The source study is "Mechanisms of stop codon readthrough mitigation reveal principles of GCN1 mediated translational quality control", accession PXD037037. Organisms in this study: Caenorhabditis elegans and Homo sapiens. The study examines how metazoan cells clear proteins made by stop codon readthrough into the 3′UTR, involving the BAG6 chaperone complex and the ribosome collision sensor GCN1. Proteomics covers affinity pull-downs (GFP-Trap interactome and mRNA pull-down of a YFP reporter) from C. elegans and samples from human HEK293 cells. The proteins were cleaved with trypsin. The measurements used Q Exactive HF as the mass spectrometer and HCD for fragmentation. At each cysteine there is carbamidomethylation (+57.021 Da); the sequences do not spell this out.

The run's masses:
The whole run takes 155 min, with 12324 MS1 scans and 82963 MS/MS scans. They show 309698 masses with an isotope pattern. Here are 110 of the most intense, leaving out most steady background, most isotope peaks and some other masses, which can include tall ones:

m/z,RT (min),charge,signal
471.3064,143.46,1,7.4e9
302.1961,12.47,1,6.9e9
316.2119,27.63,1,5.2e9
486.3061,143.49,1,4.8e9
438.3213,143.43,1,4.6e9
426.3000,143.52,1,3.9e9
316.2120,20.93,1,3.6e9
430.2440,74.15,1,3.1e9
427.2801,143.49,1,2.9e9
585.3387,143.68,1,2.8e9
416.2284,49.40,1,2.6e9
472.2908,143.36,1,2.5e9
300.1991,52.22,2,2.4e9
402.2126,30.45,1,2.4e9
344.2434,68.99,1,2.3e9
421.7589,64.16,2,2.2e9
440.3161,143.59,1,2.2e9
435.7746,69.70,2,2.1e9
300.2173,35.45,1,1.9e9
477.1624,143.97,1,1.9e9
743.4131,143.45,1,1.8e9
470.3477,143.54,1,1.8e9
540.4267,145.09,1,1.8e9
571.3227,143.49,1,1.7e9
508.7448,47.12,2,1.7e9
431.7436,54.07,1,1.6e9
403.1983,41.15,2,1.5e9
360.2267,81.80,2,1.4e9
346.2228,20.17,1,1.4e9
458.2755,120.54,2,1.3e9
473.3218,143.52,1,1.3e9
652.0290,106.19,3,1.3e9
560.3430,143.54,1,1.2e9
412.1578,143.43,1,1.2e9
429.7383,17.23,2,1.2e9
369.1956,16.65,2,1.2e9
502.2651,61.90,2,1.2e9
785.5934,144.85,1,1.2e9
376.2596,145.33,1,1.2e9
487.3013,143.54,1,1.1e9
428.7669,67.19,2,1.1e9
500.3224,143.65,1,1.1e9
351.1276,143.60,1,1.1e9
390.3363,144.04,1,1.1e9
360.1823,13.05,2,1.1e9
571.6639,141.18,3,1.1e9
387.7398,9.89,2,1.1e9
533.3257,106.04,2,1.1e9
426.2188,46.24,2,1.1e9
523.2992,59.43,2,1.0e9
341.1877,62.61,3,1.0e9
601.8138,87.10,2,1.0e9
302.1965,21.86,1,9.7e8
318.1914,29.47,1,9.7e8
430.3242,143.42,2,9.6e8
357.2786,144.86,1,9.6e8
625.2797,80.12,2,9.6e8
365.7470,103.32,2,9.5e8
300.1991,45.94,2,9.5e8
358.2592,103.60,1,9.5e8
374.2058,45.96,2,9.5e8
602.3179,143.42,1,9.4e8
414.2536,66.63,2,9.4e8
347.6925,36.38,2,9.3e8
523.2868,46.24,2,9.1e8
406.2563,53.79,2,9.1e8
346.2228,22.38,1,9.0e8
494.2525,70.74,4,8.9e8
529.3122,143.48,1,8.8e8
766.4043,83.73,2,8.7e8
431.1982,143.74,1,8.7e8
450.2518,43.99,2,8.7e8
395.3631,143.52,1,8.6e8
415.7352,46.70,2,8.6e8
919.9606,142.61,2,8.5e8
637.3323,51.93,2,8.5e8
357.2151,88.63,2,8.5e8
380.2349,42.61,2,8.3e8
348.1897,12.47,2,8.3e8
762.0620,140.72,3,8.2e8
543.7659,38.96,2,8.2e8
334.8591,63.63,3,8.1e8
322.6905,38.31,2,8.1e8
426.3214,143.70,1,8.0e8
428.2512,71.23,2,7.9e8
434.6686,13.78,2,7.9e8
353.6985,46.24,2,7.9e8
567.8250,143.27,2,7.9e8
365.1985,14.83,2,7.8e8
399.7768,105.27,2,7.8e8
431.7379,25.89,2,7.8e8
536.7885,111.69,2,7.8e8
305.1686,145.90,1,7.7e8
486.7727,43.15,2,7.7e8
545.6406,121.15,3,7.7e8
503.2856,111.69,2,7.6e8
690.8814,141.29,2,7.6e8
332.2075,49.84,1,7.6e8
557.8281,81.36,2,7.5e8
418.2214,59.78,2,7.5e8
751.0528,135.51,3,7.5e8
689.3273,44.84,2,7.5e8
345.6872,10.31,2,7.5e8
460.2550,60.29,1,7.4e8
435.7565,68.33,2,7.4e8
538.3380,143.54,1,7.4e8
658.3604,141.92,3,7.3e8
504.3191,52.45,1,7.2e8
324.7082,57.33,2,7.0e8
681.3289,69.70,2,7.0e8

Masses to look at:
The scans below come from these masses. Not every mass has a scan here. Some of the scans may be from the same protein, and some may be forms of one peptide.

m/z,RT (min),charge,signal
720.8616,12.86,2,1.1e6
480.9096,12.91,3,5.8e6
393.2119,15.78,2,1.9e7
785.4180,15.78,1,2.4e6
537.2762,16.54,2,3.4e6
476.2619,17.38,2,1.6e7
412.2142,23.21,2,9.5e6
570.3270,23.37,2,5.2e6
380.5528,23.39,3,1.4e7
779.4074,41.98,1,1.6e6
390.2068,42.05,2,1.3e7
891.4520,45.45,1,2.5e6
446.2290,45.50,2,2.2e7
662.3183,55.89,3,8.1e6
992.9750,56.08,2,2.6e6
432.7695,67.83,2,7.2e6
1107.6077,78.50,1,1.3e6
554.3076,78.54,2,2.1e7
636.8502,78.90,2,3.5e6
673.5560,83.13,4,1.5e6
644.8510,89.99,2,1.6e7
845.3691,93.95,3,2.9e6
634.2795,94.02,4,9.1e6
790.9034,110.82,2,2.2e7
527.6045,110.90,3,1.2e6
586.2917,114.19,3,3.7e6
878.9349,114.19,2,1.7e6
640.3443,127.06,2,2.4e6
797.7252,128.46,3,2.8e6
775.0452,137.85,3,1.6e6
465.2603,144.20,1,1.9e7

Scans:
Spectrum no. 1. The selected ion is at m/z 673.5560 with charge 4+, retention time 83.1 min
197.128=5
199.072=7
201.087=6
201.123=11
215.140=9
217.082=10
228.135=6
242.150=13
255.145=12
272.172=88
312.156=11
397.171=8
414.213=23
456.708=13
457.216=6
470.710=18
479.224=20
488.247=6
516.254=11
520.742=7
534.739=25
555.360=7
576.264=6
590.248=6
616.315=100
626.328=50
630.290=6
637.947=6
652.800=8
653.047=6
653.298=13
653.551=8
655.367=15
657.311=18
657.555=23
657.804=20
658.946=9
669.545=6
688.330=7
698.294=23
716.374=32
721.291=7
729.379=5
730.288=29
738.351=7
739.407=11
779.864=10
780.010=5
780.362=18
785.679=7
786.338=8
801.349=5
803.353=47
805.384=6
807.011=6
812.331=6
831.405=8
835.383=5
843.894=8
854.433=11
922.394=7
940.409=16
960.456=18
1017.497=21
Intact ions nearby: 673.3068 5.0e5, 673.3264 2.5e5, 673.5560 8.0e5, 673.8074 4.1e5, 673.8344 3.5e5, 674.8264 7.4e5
Hits:
1. RTTEEADHQM(ox)EDPFRDPFAEPR via the M+1 peak [90%]
Fragment annotation: 272.17 [y2] | 716.37 [y6] | 831.41 [y7] | 616.32 [y10(2+)] | 738.35 [y12(2+)] | 488.25 [b4] | 688.33 [b6] | 803.35 [b7] | 940.41 [b8] | 470.71 [b8(2+)] | 534.74 [b9(2+)] | 730.29 [b12(2+)] | 658.95 [b16(3+)] | 807.01 [b20(3+)] | 255.15 [y2-NH3] | 922.39 [b8-H2O] | 721.29 [b12-H2O(2+)] | 201.09 [internal-EA] | 516.25 [internal-DPFR]

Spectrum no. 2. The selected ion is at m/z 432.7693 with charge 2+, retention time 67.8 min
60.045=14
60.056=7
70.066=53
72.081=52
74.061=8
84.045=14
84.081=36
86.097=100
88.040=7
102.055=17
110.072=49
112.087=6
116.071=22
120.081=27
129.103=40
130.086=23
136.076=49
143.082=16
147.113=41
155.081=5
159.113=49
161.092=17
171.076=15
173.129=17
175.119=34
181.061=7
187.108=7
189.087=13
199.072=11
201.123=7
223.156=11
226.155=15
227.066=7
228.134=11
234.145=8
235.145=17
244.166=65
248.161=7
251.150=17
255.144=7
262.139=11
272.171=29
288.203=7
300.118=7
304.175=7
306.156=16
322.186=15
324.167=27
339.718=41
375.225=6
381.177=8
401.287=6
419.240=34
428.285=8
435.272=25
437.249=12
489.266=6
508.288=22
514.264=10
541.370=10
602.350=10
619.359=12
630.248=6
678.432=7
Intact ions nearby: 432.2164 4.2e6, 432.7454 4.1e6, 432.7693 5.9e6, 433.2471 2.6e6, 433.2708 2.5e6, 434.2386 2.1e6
Hits:
1. SVHIALPK [99%]
Fragment annotation: 147.11 [y1] | 244.17 [y2] | 428.29 [y4] | 541.37 [y5] | 678.43 [y6] | 339.72 [y6(2+)] | 187.11 [b2] | 324.17 [b3] | 437.25 [b4] | 508.29 [b5] | 129.10 [y1-H2O] | 130.09 [y1-NH3] | 226.16 [y2-H2O] | 306.16 [b3-H2O] | 419.24 [b4-H2O] | 60.05 [a1] | 159.11 [a2] | 223.16 [internal-HI-CO] | 251.15 [internal-HI] | 322.19 [internal-HIA] | 435.27 [internal-HIAL] | 70.07 [Imm-P] | 72.08 [Imm-V] | 84.08 [Imm-K-NH3] | 86.10 [Imm-L/I] | 110.07 [Imm-H]

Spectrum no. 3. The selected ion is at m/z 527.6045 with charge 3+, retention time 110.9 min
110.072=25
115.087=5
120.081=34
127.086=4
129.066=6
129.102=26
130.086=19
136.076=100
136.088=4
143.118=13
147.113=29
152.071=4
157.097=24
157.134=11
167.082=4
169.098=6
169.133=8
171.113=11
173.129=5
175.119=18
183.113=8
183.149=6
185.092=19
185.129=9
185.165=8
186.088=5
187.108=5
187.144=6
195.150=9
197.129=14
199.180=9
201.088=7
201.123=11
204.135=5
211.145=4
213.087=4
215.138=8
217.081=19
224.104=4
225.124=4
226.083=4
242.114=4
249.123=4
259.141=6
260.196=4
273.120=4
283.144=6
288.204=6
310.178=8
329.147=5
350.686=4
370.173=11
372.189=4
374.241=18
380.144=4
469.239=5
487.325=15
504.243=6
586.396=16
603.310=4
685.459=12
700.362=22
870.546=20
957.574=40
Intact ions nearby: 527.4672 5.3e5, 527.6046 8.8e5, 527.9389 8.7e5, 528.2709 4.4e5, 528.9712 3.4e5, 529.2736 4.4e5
Hits:
1. IIDVNYYPVEEAR [90%]
Fragment annotation: 175.12 [y1] | 504.24 [y4] | 603.31 [y5] | 700.36 [y6] | 350.69 [y6(2+)] | 199.18 [a2] | 329.15 [internal-DVN] | 136.08 [Imm-Y]

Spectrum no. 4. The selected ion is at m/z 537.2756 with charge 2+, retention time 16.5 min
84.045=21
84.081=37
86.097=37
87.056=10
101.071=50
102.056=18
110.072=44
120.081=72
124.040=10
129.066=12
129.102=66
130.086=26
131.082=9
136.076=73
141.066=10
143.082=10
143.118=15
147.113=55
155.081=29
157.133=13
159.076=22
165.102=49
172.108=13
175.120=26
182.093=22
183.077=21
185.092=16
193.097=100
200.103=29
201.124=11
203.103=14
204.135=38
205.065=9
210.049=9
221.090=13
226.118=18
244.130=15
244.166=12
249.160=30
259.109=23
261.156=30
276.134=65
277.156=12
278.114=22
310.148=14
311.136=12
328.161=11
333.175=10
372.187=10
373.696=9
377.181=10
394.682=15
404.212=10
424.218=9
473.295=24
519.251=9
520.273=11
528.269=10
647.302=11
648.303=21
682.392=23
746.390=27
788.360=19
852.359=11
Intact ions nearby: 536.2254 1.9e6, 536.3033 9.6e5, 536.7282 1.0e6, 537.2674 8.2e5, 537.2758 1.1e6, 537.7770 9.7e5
Hits:
1. QAQPLM(ox)QNK [95%]
Fragment annotation: 147.11 [y1] | 261.16 [y2] | 746.39 [y6] | 373.70 [y6(2+)] | 200.10 [b2] | 328.16 [b3] | 129.10 [y1-H2O] | 130.09 [y1-NH3] | 244.13 [y2-NH3] | 372.19 [y3-NH3] | 682.39 [y6-CH4SO] | 182.09 [b2-H2O] | 183.08 [b2-NH3] | 310.15 [b3-H2O] | 311.14 [b3-NH3] | 101.07 [a1] | 172.11 [a2] | 528.27 [parent-H2O(2+)] | 84.05 [Imm-Q-NH3] | 84.08 [Imm-K-NH3] | 86.10 [Imm-L/I] | 87.06 [Imm-N]

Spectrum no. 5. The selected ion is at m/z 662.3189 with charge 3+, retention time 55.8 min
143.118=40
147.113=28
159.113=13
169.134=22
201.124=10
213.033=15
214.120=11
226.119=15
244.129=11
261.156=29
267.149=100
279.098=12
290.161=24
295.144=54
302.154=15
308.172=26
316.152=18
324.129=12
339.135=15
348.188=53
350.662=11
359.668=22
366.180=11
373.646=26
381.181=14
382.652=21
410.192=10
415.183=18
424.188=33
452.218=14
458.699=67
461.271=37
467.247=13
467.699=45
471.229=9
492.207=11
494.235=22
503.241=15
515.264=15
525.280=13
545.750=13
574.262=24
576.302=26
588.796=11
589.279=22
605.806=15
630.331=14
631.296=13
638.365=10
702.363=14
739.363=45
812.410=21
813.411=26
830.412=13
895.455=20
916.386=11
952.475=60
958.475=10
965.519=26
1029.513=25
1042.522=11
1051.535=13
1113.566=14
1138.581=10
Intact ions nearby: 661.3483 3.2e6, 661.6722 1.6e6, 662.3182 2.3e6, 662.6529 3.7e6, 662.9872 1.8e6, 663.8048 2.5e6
Hits:
1. GIHGEHSESVGGVYDISNK [99%]
Fragment annotation: 147.11 [y1] | 261.16 [y2] | 348.19 [y3] | 461.27 [y4] | 576.30 [y5] | 739.36 [y6] | 895.46 [y8] | 952.48 [y9] | 1051.54 [y10] | 1138.58 [y11] | 308.17 [b3] | 494.24 [b5] | 631.30 [b6] | 316.15 [b6(2+)] | 359.67 [b7(2+)] | 424.19 [b8(2+)] | 467.70 [b9(2+)] | 545.75 [b11(2+)] | 574.26 [b12(2+)] | 244.13 [y2-NH3] | 290.16 [b3-H2O] | 350.66 [b7-H2O(2+)] | 415.18 [b8-H2O(2+)] | 916.39 [b9-H2O] | 458.70 [b9-H2O(2+)] | 143.12 [a2] | 201.12 [internal-IS] | 214.12 [internal-VGG] | 279.10 [internal-YD] | 324.13 [internal-HGE]

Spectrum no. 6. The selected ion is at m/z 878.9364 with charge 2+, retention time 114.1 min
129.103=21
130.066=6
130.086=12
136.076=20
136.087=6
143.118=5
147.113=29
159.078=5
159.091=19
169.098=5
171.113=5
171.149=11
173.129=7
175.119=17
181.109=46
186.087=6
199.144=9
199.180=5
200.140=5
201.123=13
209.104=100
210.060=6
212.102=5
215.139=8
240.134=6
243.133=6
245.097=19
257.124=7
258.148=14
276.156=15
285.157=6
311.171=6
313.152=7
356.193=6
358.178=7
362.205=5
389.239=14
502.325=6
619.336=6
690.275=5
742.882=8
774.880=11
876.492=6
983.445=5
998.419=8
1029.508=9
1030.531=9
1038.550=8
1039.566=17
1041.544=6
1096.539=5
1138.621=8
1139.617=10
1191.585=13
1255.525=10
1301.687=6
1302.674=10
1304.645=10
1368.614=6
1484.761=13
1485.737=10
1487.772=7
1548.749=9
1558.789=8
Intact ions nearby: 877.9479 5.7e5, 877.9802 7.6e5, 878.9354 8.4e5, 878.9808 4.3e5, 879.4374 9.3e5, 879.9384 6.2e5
Hits:
1. HAPM(ox)ISDETWAIIEK [99%]
Fragment annotation: 147.11 [y1] | 276.16 [y2] | 389.24 [y3] | 502.33 [y4] | 1191.59 [y10] | 1548.75 [y13] | 774.88 [y13(2+)] | 209.10 [b2] | 998.42 [b9] | 1255.53 [b11] | 1368.61 [b12] | 129.10 [y1-H2O] | 130.09 [y1-NH3] | 258.15 [y2-H2O] | 1484.76 [y13-CH4SO] | 742.88 [y13-CH4SO(2+)] | 181.11 [a2] | 169.10 [internal-AP] | 173.13 [internal-IS-CO] | 201.12 [internal-IS] | 215.14 [internal-IE-CO] | 243.13 [internal-IE] | 358.18 [internal-PM(ox)I] | 159.09 [Imm-W]

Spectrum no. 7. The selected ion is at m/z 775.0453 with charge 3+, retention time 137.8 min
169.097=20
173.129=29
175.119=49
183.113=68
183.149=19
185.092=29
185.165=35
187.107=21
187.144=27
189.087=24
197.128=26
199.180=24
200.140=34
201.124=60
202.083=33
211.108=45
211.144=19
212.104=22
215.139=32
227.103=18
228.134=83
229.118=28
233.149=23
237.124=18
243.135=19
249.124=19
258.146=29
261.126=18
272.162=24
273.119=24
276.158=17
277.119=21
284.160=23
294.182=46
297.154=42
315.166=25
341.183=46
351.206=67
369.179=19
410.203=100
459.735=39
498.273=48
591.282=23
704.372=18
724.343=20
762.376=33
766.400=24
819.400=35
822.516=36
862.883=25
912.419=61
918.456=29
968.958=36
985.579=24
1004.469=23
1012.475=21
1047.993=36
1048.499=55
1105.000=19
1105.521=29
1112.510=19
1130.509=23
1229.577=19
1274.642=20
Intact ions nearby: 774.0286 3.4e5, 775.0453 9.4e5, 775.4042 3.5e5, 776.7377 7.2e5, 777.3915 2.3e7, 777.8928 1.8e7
Hits:
1. LNSAIVYDRDYSYTYFGFK via the M+1 peak [99%]
Fragment annotation: 294.18 [y2] | 351.21 [y3] | 498.27 [y4] | 762.38 [y6] | 1012.48 [y8] | 862.88 [y13(2+)] | 912.42 [y14(2+)] | 968.96 [y15(2+)] | 1004.47 [y16(2+)] | 1047.99 [y17(2+)] | 1105.00 [y18(2+)] | 228.13 [b2] | 315.17 [b3] | 211.11 [b2-NH3] | 297.15 [b3-H2O] | 369.18 [b4-NH3] | 200.14 [a2] | 272.16 [internal-SAI] | 273.12 [internal-NSA] | 1048.50 [y17(2+)+i]

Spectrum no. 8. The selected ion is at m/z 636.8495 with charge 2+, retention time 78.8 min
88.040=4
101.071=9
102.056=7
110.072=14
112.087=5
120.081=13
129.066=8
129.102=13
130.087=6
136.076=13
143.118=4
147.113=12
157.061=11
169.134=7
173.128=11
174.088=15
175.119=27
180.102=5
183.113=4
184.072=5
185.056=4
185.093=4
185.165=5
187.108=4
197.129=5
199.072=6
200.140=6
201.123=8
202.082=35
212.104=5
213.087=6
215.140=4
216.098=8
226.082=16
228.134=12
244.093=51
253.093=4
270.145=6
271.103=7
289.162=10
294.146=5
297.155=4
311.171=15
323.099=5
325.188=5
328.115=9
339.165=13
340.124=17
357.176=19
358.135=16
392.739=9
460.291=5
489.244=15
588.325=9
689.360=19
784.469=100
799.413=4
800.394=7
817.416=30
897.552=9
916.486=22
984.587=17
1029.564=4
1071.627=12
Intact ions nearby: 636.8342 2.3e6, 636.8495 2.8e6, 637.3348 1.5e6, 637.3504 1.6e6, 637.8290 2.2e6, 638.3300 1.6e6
Hits:
1. NSSSLPVQSVVR [99%]
Fragment annotation: 175.12 [y1] | 460.29 [y4] | 784.47 [y7] | 392.74 [y7(2+)] | 897.55 [y8] | 984.59 [y9] | 1071.63 [y10] | 202.08 [b2] | 184.07 [b2-H2O] | 185.06 [b2-NH3] | 271.10 [b3-H2O] | 358.14 [b4-H2O] | 174.09 [a2] | 325.19 [internal-PVQ] | 101.07 [Imm-Q] | 112.09 [Imm-R-NH3]

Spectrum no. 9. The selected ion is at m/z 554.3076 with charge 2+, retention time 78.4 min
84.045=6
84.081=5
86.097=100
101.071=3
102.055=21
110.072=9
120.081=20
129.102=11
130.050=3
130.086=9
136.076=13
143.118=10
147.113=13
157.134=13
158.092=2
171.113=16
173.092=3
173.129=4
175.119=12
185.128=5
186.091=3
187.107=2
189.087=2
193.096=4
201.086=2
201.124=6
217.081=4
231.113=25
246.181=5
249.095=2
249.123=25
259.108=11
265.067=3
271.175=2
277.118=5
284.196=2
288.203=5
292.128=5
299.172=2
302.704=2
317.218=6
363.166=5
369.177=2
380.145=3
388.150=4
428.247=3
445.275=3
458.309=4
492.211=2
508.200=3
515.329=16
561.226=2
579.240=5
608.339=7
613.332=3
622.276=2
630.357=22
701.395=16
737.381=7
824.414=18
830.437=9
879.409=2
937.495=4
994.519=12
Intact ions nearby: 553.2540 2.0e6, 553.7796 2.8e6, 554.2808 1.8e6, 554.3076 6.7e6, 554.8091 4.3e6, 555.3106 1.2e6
Hits:
1. LGLSEYQAVK [99%]
Fragment annotation: 147.11 [y1] | 246.18 [y2] | 317.22 [y3] | 445.28 [y4] | 608.34 [y5] | 737.38 [y6] | 824.41 [y7] | 937.50 [y8] | 994.52 [y9] | 171.11 [b2] | 284.20 [b3] | 129.10 [y1-H2O] | 130.09 [y1-NH3] | 428.25 [y4-NH3] | 143.12 [a2] | 173.13 [internal-LS-CO] | 189.09 [internal-SE-CO] | 201.12 [internal-LS] | 217.08 [internal-SE] | 292.13 [internal-YQ] | 299.17 [internal-QAV] | 363.17 [internal-YQA] | 380.15 [internal-SEY] | 492.21 [internal-EYQA] | 508.20 [internal-SEYQ] | 84.05 [Imm-E-H2O] | 84.08 [Imm-K-NH3] | 86.10 [Imm-L/I] | 101.07 [Imm-Q] | 102.06 [Imm-E] | 136.08 [Imm-Y]

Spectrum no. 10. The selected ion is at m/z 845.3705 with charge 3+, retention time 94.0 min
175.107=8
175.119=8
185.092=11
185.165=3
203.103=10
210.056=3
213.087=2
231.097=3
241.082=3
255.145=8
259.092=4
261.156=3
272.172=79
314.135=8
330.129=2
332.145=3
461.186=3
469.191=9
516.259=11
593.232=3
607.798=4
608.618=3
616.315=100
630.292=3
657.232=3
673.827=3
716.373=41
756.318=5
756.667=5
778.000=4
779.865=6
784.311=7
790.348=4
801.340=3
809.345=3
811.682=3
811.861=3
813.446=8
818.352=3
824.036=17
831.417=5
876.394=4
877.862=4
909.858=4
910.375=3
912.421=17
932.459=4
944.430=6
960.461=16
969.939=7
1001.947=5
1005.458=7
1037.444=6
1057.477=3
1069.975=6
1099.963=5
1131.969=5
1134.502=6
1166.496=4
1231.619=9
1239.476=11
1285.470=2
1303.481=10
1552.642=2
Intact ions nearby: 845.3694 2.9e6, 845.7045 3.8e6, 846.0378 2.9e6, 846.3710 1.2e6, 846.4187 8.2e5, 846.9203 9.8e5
Hits:
1. TTEEADHQM(ox)EDPFRDPFAEPR [99%]
Fragment annotation: 175.12 [y1] | 272.17 [y2] | 716.37 [y6] | 1231.62 [y10] | 616.32 [y10(2+)] | 673.83 [y11(2+)] | 811.86 [y13(2+)] | 944.43 [y15(2+)] | 1001.95 [y16(2+)] | 1037.44 [y17(2+)] | 1166.50 [y19(2+)] | 778.00 [y19(3+)] | 811.68 [y20(3+)] | 203.10 [b2] | 332.15 [b3] | 461.19 [b4] | 784.31 [b7] | 1303.48 [b11] | 909.86 [b15(2+)] | 1131.97 [b19(2+)] | 255.15 [y2-NH3] | 607.80 [y10-NH3(2+)] | 779.87 [y13-CH4SO(2+)] | 912.42 [y15-CH4SO(2+)] | 969.94 [y16-CH4SO(2+)] | 1005.46 [y17-CH4SO(2+)] | 1134.50 [y19-CH4SO(2+)] | 185.09 [b2-H2O] | 314.14 [b3-H2O] | 1239.48 [b11-CH4SO] | 1285.47 [b11-H2O] | 175.11 [a2] | 756.32 [a7] | 824.04 [parent-CH4SO(3+)] | 213.09 [internal-DP] | 231.10 [internal-TE] | 241.08 [internal-EE-H2O] | 259.09 [internal-EE] | 330.13 [internal-EEA] | 516.26 [internal-DPFR]

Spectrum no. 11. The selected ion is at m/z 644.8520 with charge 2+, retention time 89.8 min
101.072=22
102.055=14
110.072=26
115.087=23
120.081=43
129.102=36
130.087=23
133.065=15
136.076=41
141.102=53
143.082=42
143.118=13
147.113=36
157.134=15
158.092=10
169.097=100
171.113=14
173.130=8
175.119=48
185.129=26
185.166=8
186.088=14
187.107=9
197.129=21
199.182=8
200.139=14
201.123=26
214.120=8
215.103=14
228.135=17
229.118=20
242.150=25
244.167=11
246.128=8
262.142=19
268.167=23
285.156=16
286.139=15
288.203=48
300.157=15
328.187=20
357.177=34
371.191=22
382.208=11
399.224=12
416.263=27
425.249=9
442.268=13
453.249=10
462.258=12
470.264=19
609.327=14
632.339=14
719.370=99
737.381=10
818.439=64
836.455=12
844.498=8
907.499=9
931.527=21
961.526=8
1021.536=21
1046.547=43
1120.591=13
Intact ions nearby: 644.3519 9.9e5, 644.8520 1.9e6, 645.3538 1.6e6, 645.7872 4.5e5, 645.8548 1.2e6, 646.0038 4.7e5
Hits:
1. PAVNAVQFTVDK [99%]
Fragment annotation: 147.11 [y1] | 262.14 [y2] | 462.26 [y4] | 609.33 [y5] | 737.38 [y6] | 836.46 [y7] | 907.50 [y8] | 1021.54 [y9] | 1120.59 [y10] | 169.10 [b2] | 268.17 [b3] | 382.21 [b4] | 453.25 [b5] | 129.10 [y1-H2O] | 130.09 [y1-NH3] | 719.37 [y6-H2O] | 818.44 [y7-H2O] | 141.10 [a2] | 285.16 [internal-AVN] | 101.07 [Imm-Q] | 120.08 [Imm-F]

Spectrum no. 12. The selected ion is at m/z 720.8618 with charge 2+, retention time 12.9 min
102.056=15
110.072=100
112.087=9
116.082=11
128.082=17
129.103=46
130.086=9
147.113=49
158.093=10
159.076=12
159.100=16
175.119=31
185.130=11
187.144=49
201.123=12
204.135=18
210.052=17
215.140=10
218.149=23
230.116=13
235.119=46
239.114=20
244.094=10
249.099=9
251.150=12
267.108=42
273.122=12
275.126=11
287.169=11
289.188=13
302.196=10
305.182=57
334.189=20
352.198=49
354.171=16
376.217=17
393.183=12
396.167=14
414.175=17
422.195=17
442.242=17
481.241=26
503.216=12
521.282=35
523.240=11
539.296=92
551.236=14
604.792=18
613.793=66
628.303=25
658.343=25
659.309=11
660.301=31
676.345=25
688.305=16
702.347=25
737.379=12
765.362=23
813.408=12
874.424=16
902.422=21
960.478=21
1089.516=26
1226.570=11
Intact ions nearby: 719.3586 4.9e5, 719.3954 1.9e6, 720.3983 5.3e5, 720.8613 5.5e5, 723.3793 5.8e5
Hits:
1. TLHEFHHPHTGK [99%]
Fragment annotation: 147.11 [y1] | 204.14 [y2] | 305.18 [y3] | 442.24 [y4] | 539.30 [y5] | 676.35 [y6] | 813.41 [y7] | 960.48 [y8] | 1089.52 [y9] | 1226.57 [y10] | 613.79 [y10(2+)] | 215.14 [b2] | 352.20 [b3] | 481.24 [b4] | 628.30 [b5] | 765.36 [b6] | 902.42 [b7] | 129.10 [y1-H2O] | 130.09 [y1-NH3] | 287.17 [y3-H2O] | 521.28 [y5-H2O] | 658.34 [y6-H2O] | 604.79 [y10-H2O(2+)] | 334.19 [b3-H2O] | 187.14 [a2] | 159.08 [internal-TG] | 235.12 [internal-HP] | 239.11 [internal-HT] | 249.10 [internal-HE-H2O] | 251.15 [internal-LH] | 267.11 [internal-HE] | 275.13 [internal-HH] | 396.17 [internal-HEF-H2O] | 414.18 [internal-HEF] | 422.20 [internal-FHH] | 551.24 [internal-HEFH] | 102.06 [Imm-E] | 110.07 [Imm-H]

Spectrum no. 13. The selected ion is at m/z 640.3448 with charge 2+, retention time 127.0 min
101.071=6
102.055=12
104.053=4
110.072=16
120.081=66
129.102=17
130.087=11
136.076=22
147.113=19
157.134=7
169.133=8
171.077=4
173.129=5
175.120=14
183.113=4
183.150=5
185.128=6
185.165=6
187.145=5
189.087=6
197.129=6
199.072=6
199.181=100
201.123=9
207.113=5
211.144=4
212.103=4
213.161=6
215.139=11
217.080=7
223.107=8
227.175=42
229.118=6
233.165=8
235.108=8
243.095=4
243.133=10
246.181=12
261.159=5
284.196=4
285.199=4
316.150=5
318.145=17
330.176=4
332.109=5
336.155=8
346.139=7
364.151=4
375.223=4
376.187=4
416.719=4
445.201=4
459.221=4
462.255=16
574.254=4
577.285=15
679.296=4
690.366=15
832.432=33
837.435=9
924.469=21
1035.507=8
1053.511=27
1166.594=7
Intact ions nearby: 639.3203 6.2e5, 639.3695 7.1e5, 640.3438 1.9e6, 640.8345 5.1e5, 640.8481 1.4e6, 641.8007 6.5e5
Hits:
1. LLESFLDSEVK [99%]
Fragment annotation: 147.11 [y1] | 246.18 [y2] | 375.22 [y3] | 462.26 [y4] | 577.29 [y5] | 690.37 [y6] | 837.44 [y7] | 924.47 [y8] | 1053.51 [y9] | 1166.59 [y10] | 227.18 [b2] | 129.10 [y1-H2O] | 130.09 [y1-NH3] | 1035.51 [y9-H2O] | 199.18 [a2] | 189.09 [internal-ES-CO] | 199.07 [internal-ES-H2O] | 201.12 [internal-LD-CO] | 207.11 [internal-SF-CO] | 215.14 [internal-LE-CO] | 217.08 [internal-ES] | 229.12 [internal-LD] | 233.17 [internal-FL-CO] | 235.11 [internal-SF] | 243.13 [internal-LE] | 261.16 [internal-FL] | 316.15 [internal-LDS] | 332.11 [internal-DSE] | 346.14 [internal-ESF-H2O] | 364.15 [internal-ESF] | 376.19 [internal-FLD] | 102.06 [Imm-E] | 120.08 [Imm-F]

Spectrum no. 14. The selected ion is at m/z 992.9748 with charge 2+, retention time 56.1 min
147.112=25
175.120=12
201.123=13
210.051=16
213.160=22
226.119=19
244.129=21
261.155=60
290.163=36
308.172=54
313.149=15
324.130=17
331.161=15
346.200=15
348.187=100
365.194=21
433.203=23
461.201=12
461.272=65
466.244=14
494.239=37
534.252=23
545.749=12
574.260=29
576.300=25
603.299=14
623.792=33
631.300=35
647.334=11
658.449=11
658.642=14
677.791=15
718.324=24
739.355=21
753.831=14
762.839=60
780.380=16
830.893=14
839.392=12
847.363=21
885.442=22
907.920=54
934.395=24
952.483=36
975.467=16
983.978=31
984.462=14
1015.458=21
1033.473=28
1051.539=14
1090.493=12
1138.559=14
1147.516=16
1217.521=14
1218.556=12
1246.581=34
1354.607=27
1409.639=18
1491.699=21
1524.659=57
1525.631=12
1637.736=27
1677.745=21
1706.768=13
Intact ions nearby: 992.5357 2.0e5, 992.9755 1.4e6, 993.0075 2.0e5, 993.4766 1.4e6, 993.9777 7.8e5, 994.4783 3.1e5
The same neutral mass as scan 5, at another charge and at about the same time. Recurring here: scan 5's y2, y3, y4, y5, y6, y9, y10 and y11.
Hits:
1. GIHGEHSESVGGVYDISNK [99%]
Fragment annotation: 147.11 [y1] | 261.16 [y2] | 348.19 [y3] | 461.27 [y4] | 576.30 [y5] | 739.36 [y6] | 952.48 [y9] | 1051.54 [y10] | 1138.56 [y11] | 1491.70 [y14] | 1677.75 [y16] | 839.39 [y16(2+)] | 907.92 [y17(2+)] | 308.17 [b3] | 365.19 [b4] | 494.24 [b5] | 631.30 [b6] | 718.32 [b7] | 847.36 [b8] | 934.40 [b9] | 1033.47 [b10] | 1090.49 [b11] | 545.75 [b11(2+)] | 1147.52 [b12] | 574.26 [b12(2+)] | 1246.58 [b13] | 623.79 [b13(2+)] | 1409.64 [b14] | 1524.66 [b15] | 762.84 [b15(2+)] | 1637.74 [b16] | 244.13 [y2-NH3] | 331.16 [y3-NH3] | 290.16 [b3-H2O] | 1015.46 [b10-H2O] | 753.83 [b15-H2O(2+)] | 1706.77 [b17-H2O] | 603.30 [a6] | 983.98 [parent-H2O(2+)] | 984.46 [parent-NH3(2+)] | 201.12 [internal-IS] | 324.13 [internal-HGE]

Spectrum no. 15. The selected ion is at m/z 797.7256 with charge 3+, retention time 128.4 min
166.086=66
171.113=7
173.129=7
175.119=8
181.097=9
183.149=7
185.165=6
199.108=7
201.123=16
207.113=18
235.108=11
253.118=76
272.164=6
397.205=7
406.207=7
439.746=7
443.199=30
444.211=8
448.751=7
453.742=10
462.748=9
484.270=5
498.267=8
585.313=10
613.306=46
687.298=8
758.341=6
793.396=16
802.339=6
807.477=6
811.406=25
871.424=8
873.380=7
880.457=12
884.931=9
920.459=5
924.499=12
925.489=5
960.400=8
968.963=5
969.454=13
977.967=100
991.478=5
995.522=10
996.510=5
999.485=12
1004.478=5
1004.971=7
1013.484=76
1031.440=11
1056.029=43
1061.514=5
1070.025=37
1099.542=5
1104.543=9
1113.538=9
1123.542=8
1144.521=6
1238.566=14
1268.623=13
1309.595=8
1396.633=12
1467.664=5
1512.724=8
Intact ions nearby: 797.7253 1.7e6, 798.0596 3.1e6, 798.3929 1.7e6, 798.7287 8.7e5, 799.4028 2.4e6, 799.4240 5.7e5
Hits:
1. GRNDGLPTLASADNETRADALSF [99%]
Fragment annotation: 166.09 [y1] | 253.12 [y2] | 880.46 [y8] | 1123.54 [y10] | 1238.57 [y11] | 1309.60 [y12] | 1396.63 [y13] | 1467.66 [y14] | 443.20 [b4] | 613.31 [b6] | 811.41 [b8] | 406.21 [b8(2+)] | 924.50 [b9] | 462.75 [b9(2+)] | 995.52 [b10] | 498.27 [b10(2+)] | 1268.62 [b13] | 884.93 [b17(2+)] | 920.46 [b18(2+)] | 977.97 [b19(2+)] | 1013.48 [b20(2+)] | 1070.03 [b21(2+)] | 1113.54 [b22(2+)] | 235.11 [y2-H2O] | 991.48 [y9-H2O] | 793.40 [b8-H2O] | 397.21 [b8-H2O(2+)] | 453.74 [b9-H2O(2+)] | 968.96 [b19-H2O(2+)] | 969.45 [b19-NH3(2+)] | 1004.48 [b20-H2O(2+)] | 1004.97 [b20-NH3(2+)] | 1061.51 [b21-NH3(2+)] | 1104.54 [b22-H2O(2+)] | 585.31 [a6] | 171.11 [internal-GL] | 173.13 [internal-LS-CO] | 181.10 [internal-PT-H2O] | 199.11 [internal-PT] | 201.12 [internal-LS]

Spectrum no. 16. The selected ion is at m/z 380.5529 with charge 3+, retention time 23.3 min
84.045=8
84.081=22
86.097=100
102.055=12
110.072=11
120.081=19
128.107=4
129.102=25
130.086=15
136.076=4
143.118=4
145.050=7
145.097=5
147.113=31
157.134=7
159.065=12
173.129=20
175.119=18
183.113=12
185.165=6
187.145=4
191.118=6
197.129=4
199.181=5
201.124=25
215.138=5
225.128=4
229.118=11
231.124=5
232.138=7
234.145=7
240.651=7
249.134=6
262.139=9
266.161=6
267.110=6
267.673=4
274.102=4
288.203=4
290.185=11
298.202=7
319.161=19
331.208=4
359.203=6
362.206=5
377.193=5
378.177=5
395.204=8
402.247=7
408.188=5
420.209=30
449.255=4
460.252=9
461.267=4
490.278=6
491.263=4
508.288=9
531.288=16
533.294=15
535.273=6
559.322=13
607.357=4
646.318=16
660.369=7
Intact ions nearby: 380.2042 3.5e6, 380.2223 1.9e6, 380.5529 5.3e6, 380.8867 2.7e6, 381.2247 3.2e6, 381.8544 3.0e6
Hits:
1. KHEIVLTGDK [99%]
Fragment annotation: 147.11 [y1] | 262.14 [y2] | 319.16 [y3] | 420.21 [y4] | 533.29 [y5] | 266.16 [b2] | 395.20 [b3] | 508.29 [b4] | 607.36 [b5] | 129.10 [y1-H2O] | 130.09 [y1-NH3] | 249.13 [b2-NH3] | 377.19 [b3-H2O] | 378.18 [b3-NH3] | 490.28 [b4-H2O] | 491.26 [b4-NH3] | 402.25 [b7-H2O(2+)] | 187.15 [internal-LT-CO] | 197.13 [internal-LT-H2O] | 215.14 [internal-LT] | 267.11 [internal-HE] | 274.10 [internal-TGD] | 84.05 [Imm-E-H2O] | 84.08 [Imm-K-NH3] | 86.10 [Imm-L/I] | 102.06 [Imm-E] | 110.07 [Imm-H]

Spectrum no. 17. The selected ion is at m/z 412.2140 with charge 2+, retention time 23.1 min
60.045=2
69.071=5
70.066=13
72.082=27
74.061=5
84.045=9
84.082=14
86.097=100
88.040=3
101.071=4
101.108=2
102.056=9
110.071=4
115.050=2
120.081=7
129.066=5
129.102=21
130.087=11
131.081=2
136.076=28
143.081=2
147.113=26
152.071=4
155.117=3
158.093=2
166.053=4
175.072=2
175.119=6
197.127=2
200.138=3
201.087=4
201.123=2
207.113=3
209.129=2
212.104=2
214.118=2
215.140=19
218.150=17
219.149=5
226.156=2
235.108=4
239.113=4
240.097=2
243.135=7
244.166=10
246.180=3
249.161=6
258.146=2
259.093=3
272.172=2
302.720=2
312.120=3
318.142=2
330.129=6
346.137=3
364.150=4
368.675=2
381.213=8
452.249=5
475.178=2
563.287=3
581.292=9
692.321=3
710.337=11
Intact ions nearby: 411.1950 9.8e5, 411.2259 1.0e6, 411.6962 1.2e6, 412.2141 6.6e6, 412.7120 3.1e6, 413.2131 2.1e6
Hits:
1. IEEAYAK [95%]
Fragment annotation: 147.11 [y1] | 218.15 [y2] | 381.21 [y3] | 452.25 [y4] | 581.29 [y5] | 710.34 [y6] | 243.14 [b2] | 129.10 [y1-H2O] | 130.09 [y1-NH3] | 200.14 [y2-H2O] | 201.12 [y2-NH3] | 563.29 [y5-H2O] | 692.32 [y6-H2O] | 215.14 [a2] | 201.09 [internal-EA] | 207.11 [internal-AY-CO] | 235.11 [internal-AY] | 259.09 [internal-EE] | 312.12 [internal-EEA-H2O] | 330.13 [internal-EEA] | 346.14 [internal-EAY-H2O] | 364.15 [internal-EAY] | 84.05 [Imm-E-H2O] | 84.08 [Imm-K-NH3] | 86.10 [Imm-L/I] | 101.11 [Imm-K] | 102.06 [Imm-E] | 136.08 [Imm-Y]

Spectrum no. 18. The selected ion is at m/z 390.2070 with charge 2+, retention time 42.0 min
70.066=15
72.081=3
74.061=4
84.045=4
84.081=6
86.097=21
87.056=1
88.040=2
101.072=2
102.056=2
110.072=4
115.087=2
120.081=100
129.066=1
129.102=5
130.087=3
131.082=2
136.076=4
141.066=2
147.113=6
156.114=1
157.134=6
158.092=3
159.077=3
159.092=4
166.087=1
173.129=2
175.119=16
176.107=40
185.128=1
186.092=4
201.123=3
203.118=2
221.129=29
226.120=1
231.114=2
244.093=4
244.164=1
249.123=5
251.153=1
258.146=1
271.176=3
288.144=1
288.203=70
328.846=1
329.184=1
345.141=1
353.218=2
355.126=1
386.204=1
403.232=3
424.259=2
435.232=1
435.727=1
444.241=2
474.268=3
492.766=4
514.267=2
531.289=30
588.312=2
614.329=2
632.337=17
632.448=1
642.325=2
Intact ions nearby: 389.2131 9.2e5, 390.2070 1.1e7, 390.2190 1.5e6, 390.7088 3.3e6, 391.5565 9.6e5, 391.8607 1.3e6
Hits:
1. FTGADIR [99%]
Fragment annotation: 175.12 [y1] | 288.20 [y2] | 403.23 [y3] | 474.27 [y4] | 531.29 [y5] | 632.34 [y6] | 249.12 [b2] | 158.09 [y1-NH3] | 271.18 [y2-NH3] | 386.20 [y3-NH3] | 514.27 [y5-NH3] | 614.33 [y6-H2O] | 231.11 [b2-H2O] | 221.13 [a2] | 101.07 [internal-GA-CO] | 129.07 [internal-GA] | 131.08 [internal-TG-CO] | 141.07 [internal-TG-H2O] | 159.08 [internal-TG] | 244.09 [internal-GAD] | 345.14 [internal-TGAD] | 74.06 [Imm-T] | 86.10 [Imm-L/I] | 88.04 [Imm-D] | 120.08 [Imm-F]

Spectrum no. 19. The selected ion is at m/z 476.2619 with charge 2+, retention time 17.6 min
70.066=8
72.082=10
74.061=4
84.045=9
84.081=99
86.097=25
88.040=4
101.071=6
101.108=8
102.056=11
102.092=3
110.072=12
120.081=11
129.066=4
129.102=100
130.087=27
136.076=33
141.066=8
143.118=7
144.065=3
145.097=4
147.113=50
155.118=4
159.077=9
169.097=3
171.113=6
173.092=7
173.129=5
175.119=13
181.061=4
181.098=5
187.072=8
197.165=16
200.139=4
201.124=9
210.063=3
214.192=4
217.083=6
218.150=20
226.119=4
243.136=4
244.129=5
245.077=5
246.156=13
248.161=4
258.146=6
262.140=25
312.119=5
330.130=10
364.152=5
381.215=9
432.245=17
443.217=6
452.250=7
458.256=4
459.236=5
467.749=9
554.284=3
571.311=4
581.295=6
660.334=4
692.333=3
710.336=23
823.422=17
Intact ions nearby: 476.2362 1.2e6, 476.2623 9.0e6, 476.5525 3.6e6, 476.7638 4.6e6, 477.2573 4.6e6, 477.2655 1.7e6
Against scan 17, this peptide measures about 128.10 Da heavier. The peaks in common include scan 17's y1, y2, y3, y4, y5 and y6.
Hits:
1. KIEEAYAK [99%]
Fragment annotation: 147.11 [y1] | 218.15 [y2] | 381.22 [y3] | 452.25 [y4] | 581.30 [y5] | 710.34 [y6] | 823.42 [y7] | 571.31 [b5] | 129.10 [y1-H2O] | 130.09 [y1-NH3] | 200.14 [y2-H2O] | 201.12 [y2-NH3] | 692.33 [y6-H2O] | 554.28 [b5-NH3] | 101.11 [a1] | 214.19 [a2] | 467.75 [parent-NH3(2+)] | 312.12 [internal-EEA-H2O] | 330.13 [internal-EEA] | 364.15 [internal-EAY] | 443.22 [internal-IEEA] | 84.05 [Imm-E-H2O] | 84.08 [Imm-K-NH3] | 86.10 [Imm-L/I] | 102.06 [Imm-E] | 136.08 [Imm-Y]

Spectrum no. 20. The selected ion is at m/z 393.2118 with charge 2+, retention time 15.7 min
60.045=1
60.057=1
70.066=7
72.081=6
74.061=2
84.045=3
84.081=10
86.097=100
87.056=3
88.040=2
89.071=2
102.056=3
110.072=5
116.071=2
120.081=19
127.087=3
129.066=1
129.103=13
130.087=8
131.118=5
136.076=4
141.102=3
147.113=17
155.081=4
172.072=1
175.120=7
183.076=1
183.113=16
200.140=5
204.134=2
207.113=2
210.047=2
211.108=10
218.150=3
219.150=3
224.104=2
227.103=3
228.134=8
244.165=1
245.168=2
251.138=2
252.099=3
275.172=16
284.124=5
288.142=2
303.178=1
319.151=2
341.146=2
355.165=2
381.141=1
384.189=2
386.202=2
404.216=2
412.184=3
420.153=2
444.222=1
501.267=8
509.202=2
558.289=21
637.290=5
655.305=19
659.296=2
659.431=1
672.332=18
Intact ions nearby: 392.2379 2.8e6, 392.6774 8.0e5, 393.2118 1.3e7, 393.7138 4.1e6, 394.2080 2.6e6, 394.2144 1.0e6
Hits:
1. LNGPEGAK [99%]
Fragment annotation: 147.11 [y1] | 218.15 [y2] | 275.17 [y3] | 404.22 [y4] | 501.27 [y5] | 251.14 [y5(2+)] | 558.29 [y6] | 672.33 [y7] | 228.13 [b2] | 129.10 [y1-H2O] | 130.09 [y1-NH3] | 386.20 [y4-H2O] | 655.31 [y7-NH3] | 211.11 [b2-NH3] | 200.14 [a2] | 127.09 [internal-GP-CO] | 129.07 [internal-GA] | 155.08 [internal-GP] | 172.07 [internal-NG] | 227.10 [internal-PE] | 284.12 [internal-GPE] | 341.15 [internal-GPEG] | 355.17 [internal-PEGA] | 70.07 [Imm-P] | 84.05 [Imm-E-H2O] | 84.08 [Imm-K-NH3] | 86.10 [Imm-L/I] | 87.06 [Imm-N] | 102.06 [Imm-E]

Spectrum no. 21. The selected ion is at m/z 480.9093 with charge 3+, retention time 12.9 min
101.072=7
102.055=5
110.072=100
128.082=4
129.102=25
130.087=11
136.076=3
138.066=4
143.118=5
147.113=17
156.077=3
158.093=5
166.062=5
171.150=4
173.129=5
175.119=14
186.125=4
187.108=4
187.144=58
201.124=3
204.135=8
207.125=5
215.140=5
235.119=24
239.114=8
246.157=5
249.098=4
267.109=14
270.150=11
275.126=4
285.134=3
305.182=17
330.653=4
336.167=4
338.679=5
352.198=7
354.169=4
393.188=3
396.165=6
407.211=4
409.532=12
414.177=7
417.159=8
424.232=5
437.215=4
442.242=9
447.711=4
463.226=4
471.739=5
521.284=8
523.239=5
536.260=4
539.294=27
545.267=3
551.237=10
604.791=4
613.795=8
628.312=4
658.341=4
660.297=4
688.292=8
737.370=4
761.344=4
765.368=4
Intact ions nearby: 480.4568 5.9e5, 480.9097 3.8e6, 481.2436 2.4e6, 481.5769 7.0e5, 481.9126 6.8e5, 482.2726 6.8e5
Same neutral mass as scan 12, at another charge and at about the same time. Recurring here: scan 12's b5, b6, y1, y2, y3, y4, y5 and y10(2+).
Hits:
1. TLHEFHHPHTGK [99%]
Fragment annotation: 147.11 [y1] | 204.14 [y2] | 305.18 [y3] | 442.24 [y4] | 539.29 [y5] | 270.15 [y5(2+)] | 338.68 [y6(2+)] | 407.21 [y7(2+)] | 545.27 [y9(2+)] | 613.80 [y10(2+)] | 409.53 [y10(3+)] | 215.14 [b2] | 352.20 [b3] | 628.31 [b5] | 765.37 [b6] | 129.10 [y1-H2O] | 130.09 [y1-NH3] | 186.13 [y2-H2O] | 187.11 [y2-NH3] | 424.23 [y4-H2O] | 521.28 [y5-H2O] | 658.34 [y6-H2O] | 471.74 [y8-H2O(2+)] | 536.26 [y9-H2O(2+)] | 604.79 [y10-H2O(2+)] | 463.23 [b4-H2O] | 187.14 [a2] | 737.37 [a6] | 207.13 [internal-HP-CO] | 235.12 [internal-HP] | 239.11 [internal-HT] | 249.10 [internal-HE-H2O] | 267.11 [internal-HE] | 275.13 [internal-HH] | 285.13 [internal-FH] | 336.17 [internal-PHT] | 393.19 [internal-PHTG] | 396.17 [internal-HEF-H2O] | 414.18 [internal-HEF] | 551.24 [internal-HEFH] | 102.06 [Imm-E] | 110.07 [Imm-H]

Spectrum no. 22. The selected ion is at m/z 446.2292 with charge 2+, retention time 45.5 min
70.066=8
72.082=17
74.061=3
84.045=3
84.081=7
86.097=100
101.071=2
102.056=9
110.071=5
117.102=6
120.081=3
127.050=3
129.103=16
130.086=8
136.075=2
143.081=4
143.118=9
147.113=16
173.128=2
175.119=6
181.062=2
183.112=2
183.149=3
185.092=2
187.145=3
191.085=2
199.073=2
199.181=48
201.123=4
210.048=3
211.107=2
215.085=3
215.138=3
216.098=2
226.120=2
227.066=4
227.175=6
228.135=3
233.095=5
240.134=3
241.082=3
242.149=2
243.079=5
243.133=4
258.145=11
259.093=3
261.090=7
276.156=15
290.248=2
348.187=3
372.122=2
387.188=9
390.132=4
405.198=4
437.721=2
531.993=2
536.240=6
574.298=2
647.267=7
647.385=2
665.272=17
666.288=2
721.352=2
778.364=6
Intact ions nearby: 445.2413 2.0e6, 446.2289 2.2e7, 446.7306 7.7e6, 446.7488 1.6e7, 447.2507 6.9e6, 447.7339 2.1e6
Hits:
1. LIEMEEK [95%]
Fragment annotation: 147.11 [y1] | 276.16 [y2] | 405.20 [y3] | 536.24 [y4] | 665.27 [y5] | 778.36 [y6] | 227.18 [b2] | 129.10 [y1-H2O] | 130.09 [y1-NH3] | 258.15 [y2-H2O] | 387.19 [y3-H2O] | 647.27 [y5-H2O] | 199.18 [a2] | 437.72 [parent-NH3(2+)] | 215.14 [internal-IE-CO] | 233.10 [internal-EM-CO] | 241.08 [internal-EE-H2O] | 243.08 [internal-EM-H2O] | 243.13 [internal-IE] | 259.09 [internal-EE] | 261.09 [internal-EM] | 372.12 [internal-EME-H2O] | 390.13 [internal-EME] | 84.05 [Imm-E-H2O] | 84.08 [Imm-K-NH3] | 86.10 [Imm-L/I] | 102.06 [Imm-E]

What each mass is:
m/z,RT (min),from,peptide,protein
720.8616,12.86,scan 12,TLHEFHHPHTGK,rnr-1
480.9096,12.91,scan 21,TLHEFHHPHTGK,rnr-1
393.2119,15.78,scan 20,LNGPEGAK,arginine kinase (O45011)
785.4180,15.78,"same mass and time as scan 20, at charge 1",LNGPEGAK,arginine kinase (O45011)
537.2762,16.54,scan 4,QAQPLM(ox)QNK,gldi-2
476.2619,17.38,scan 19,KIEEAYAK,arginine kinase (O45011)
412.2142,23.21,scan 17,IEEAYAK,arginine kinase (O45011)
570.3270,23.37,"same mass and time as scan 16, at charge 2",KHEIVLTGDK,gldi-2
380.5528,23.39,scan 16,KHEIVLTGDK,gldi-2
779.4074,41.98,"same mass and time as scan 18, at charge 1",FTGADIR,gldi-2
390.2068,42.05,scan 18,FTGADIR,gldi-2
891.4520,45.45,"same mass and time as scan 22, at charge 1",LIEMEEK,arginine kinase (O45011)
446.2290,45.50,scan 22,LIEMEEK,arginine kinase (O45011)
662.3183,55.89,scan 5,GIHGEHSESVGGVYDISNK,arginine kinase (O45011)
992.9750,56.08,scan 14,GIHGEHSESVGGVYDISNK,arginine kinase (O45011)
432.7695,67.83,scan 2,SVHIALPK,arginine kinase (O45011)
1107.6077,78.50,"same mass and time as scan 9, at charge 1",LGLSEYQAVK,arginine kinase (O45011)
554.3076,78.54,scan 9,LGLSEYQAVK,arginine kinase (O45011)
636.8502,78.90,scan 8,NSSSLPVQSVVR,mel-28
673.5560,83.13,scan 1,RTTEEADHQM(ox)EDPFRDPFAEPR via the M+1 peak,gldi-2
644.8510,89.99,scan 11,PAVNAVQFTVDK,rnr-1
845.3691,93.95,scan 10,TTEEADHQM(ox)EDPFRDPFAEPR,gldi-2
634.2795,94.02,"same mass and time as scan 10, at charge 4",TTEEADHQM(ox)EDPFRDPFAEPR,gldi-2
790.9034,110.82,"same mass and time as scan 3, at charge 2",IIDVNYYPVEEAR,rnr-1
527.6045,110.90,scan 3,IIDVNYYPVEEAR,rnr-1
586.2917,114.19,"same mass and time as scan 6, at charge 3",HAPM(ox)ISDETWAIIEK,rnr-1
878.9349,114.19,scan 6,HAPM(ox)ISDETWAIIEK,rnr-1
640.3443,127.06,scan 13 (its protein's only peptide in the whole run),LLESFLDSEVK,tag-322 (rests on one peptide)
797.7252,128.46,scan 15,GRNDGLPTLASADNETRADALSF,gldi-2
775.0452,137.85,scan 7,LNSAIVYDRDYSYTYFGFK via the M+1 peak,rnr-1
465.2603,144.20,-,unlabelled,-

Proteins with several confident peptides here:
- Scans 1, 4, 10, 15, 16 and 18: 6 peptides of EGF-like domain-containing protein (gldi-2, Q7JP80). These scans cover residues 560-569, 732-738, 756-764, 864-885 and 889-911 of its 911 residues.
- Scans 2, 5, 9, 14, 17, 19, 20 and 22: 7 peptides of arginine kinase (CELE_W10C8.5, O45011). These scans cover residues 48-63, 325-332, 352-370, 373-382 and 391-397 of its 399 residues.
- Scans 3, 6, 7, 11, 12 and 21: 5 peptides of Ribonucleoside-diphosphate reductase large subunit (rnr-1, Q03604). These scans cover residues 106-132, 137-155, 486-498 and 749-760 of its 788 residues.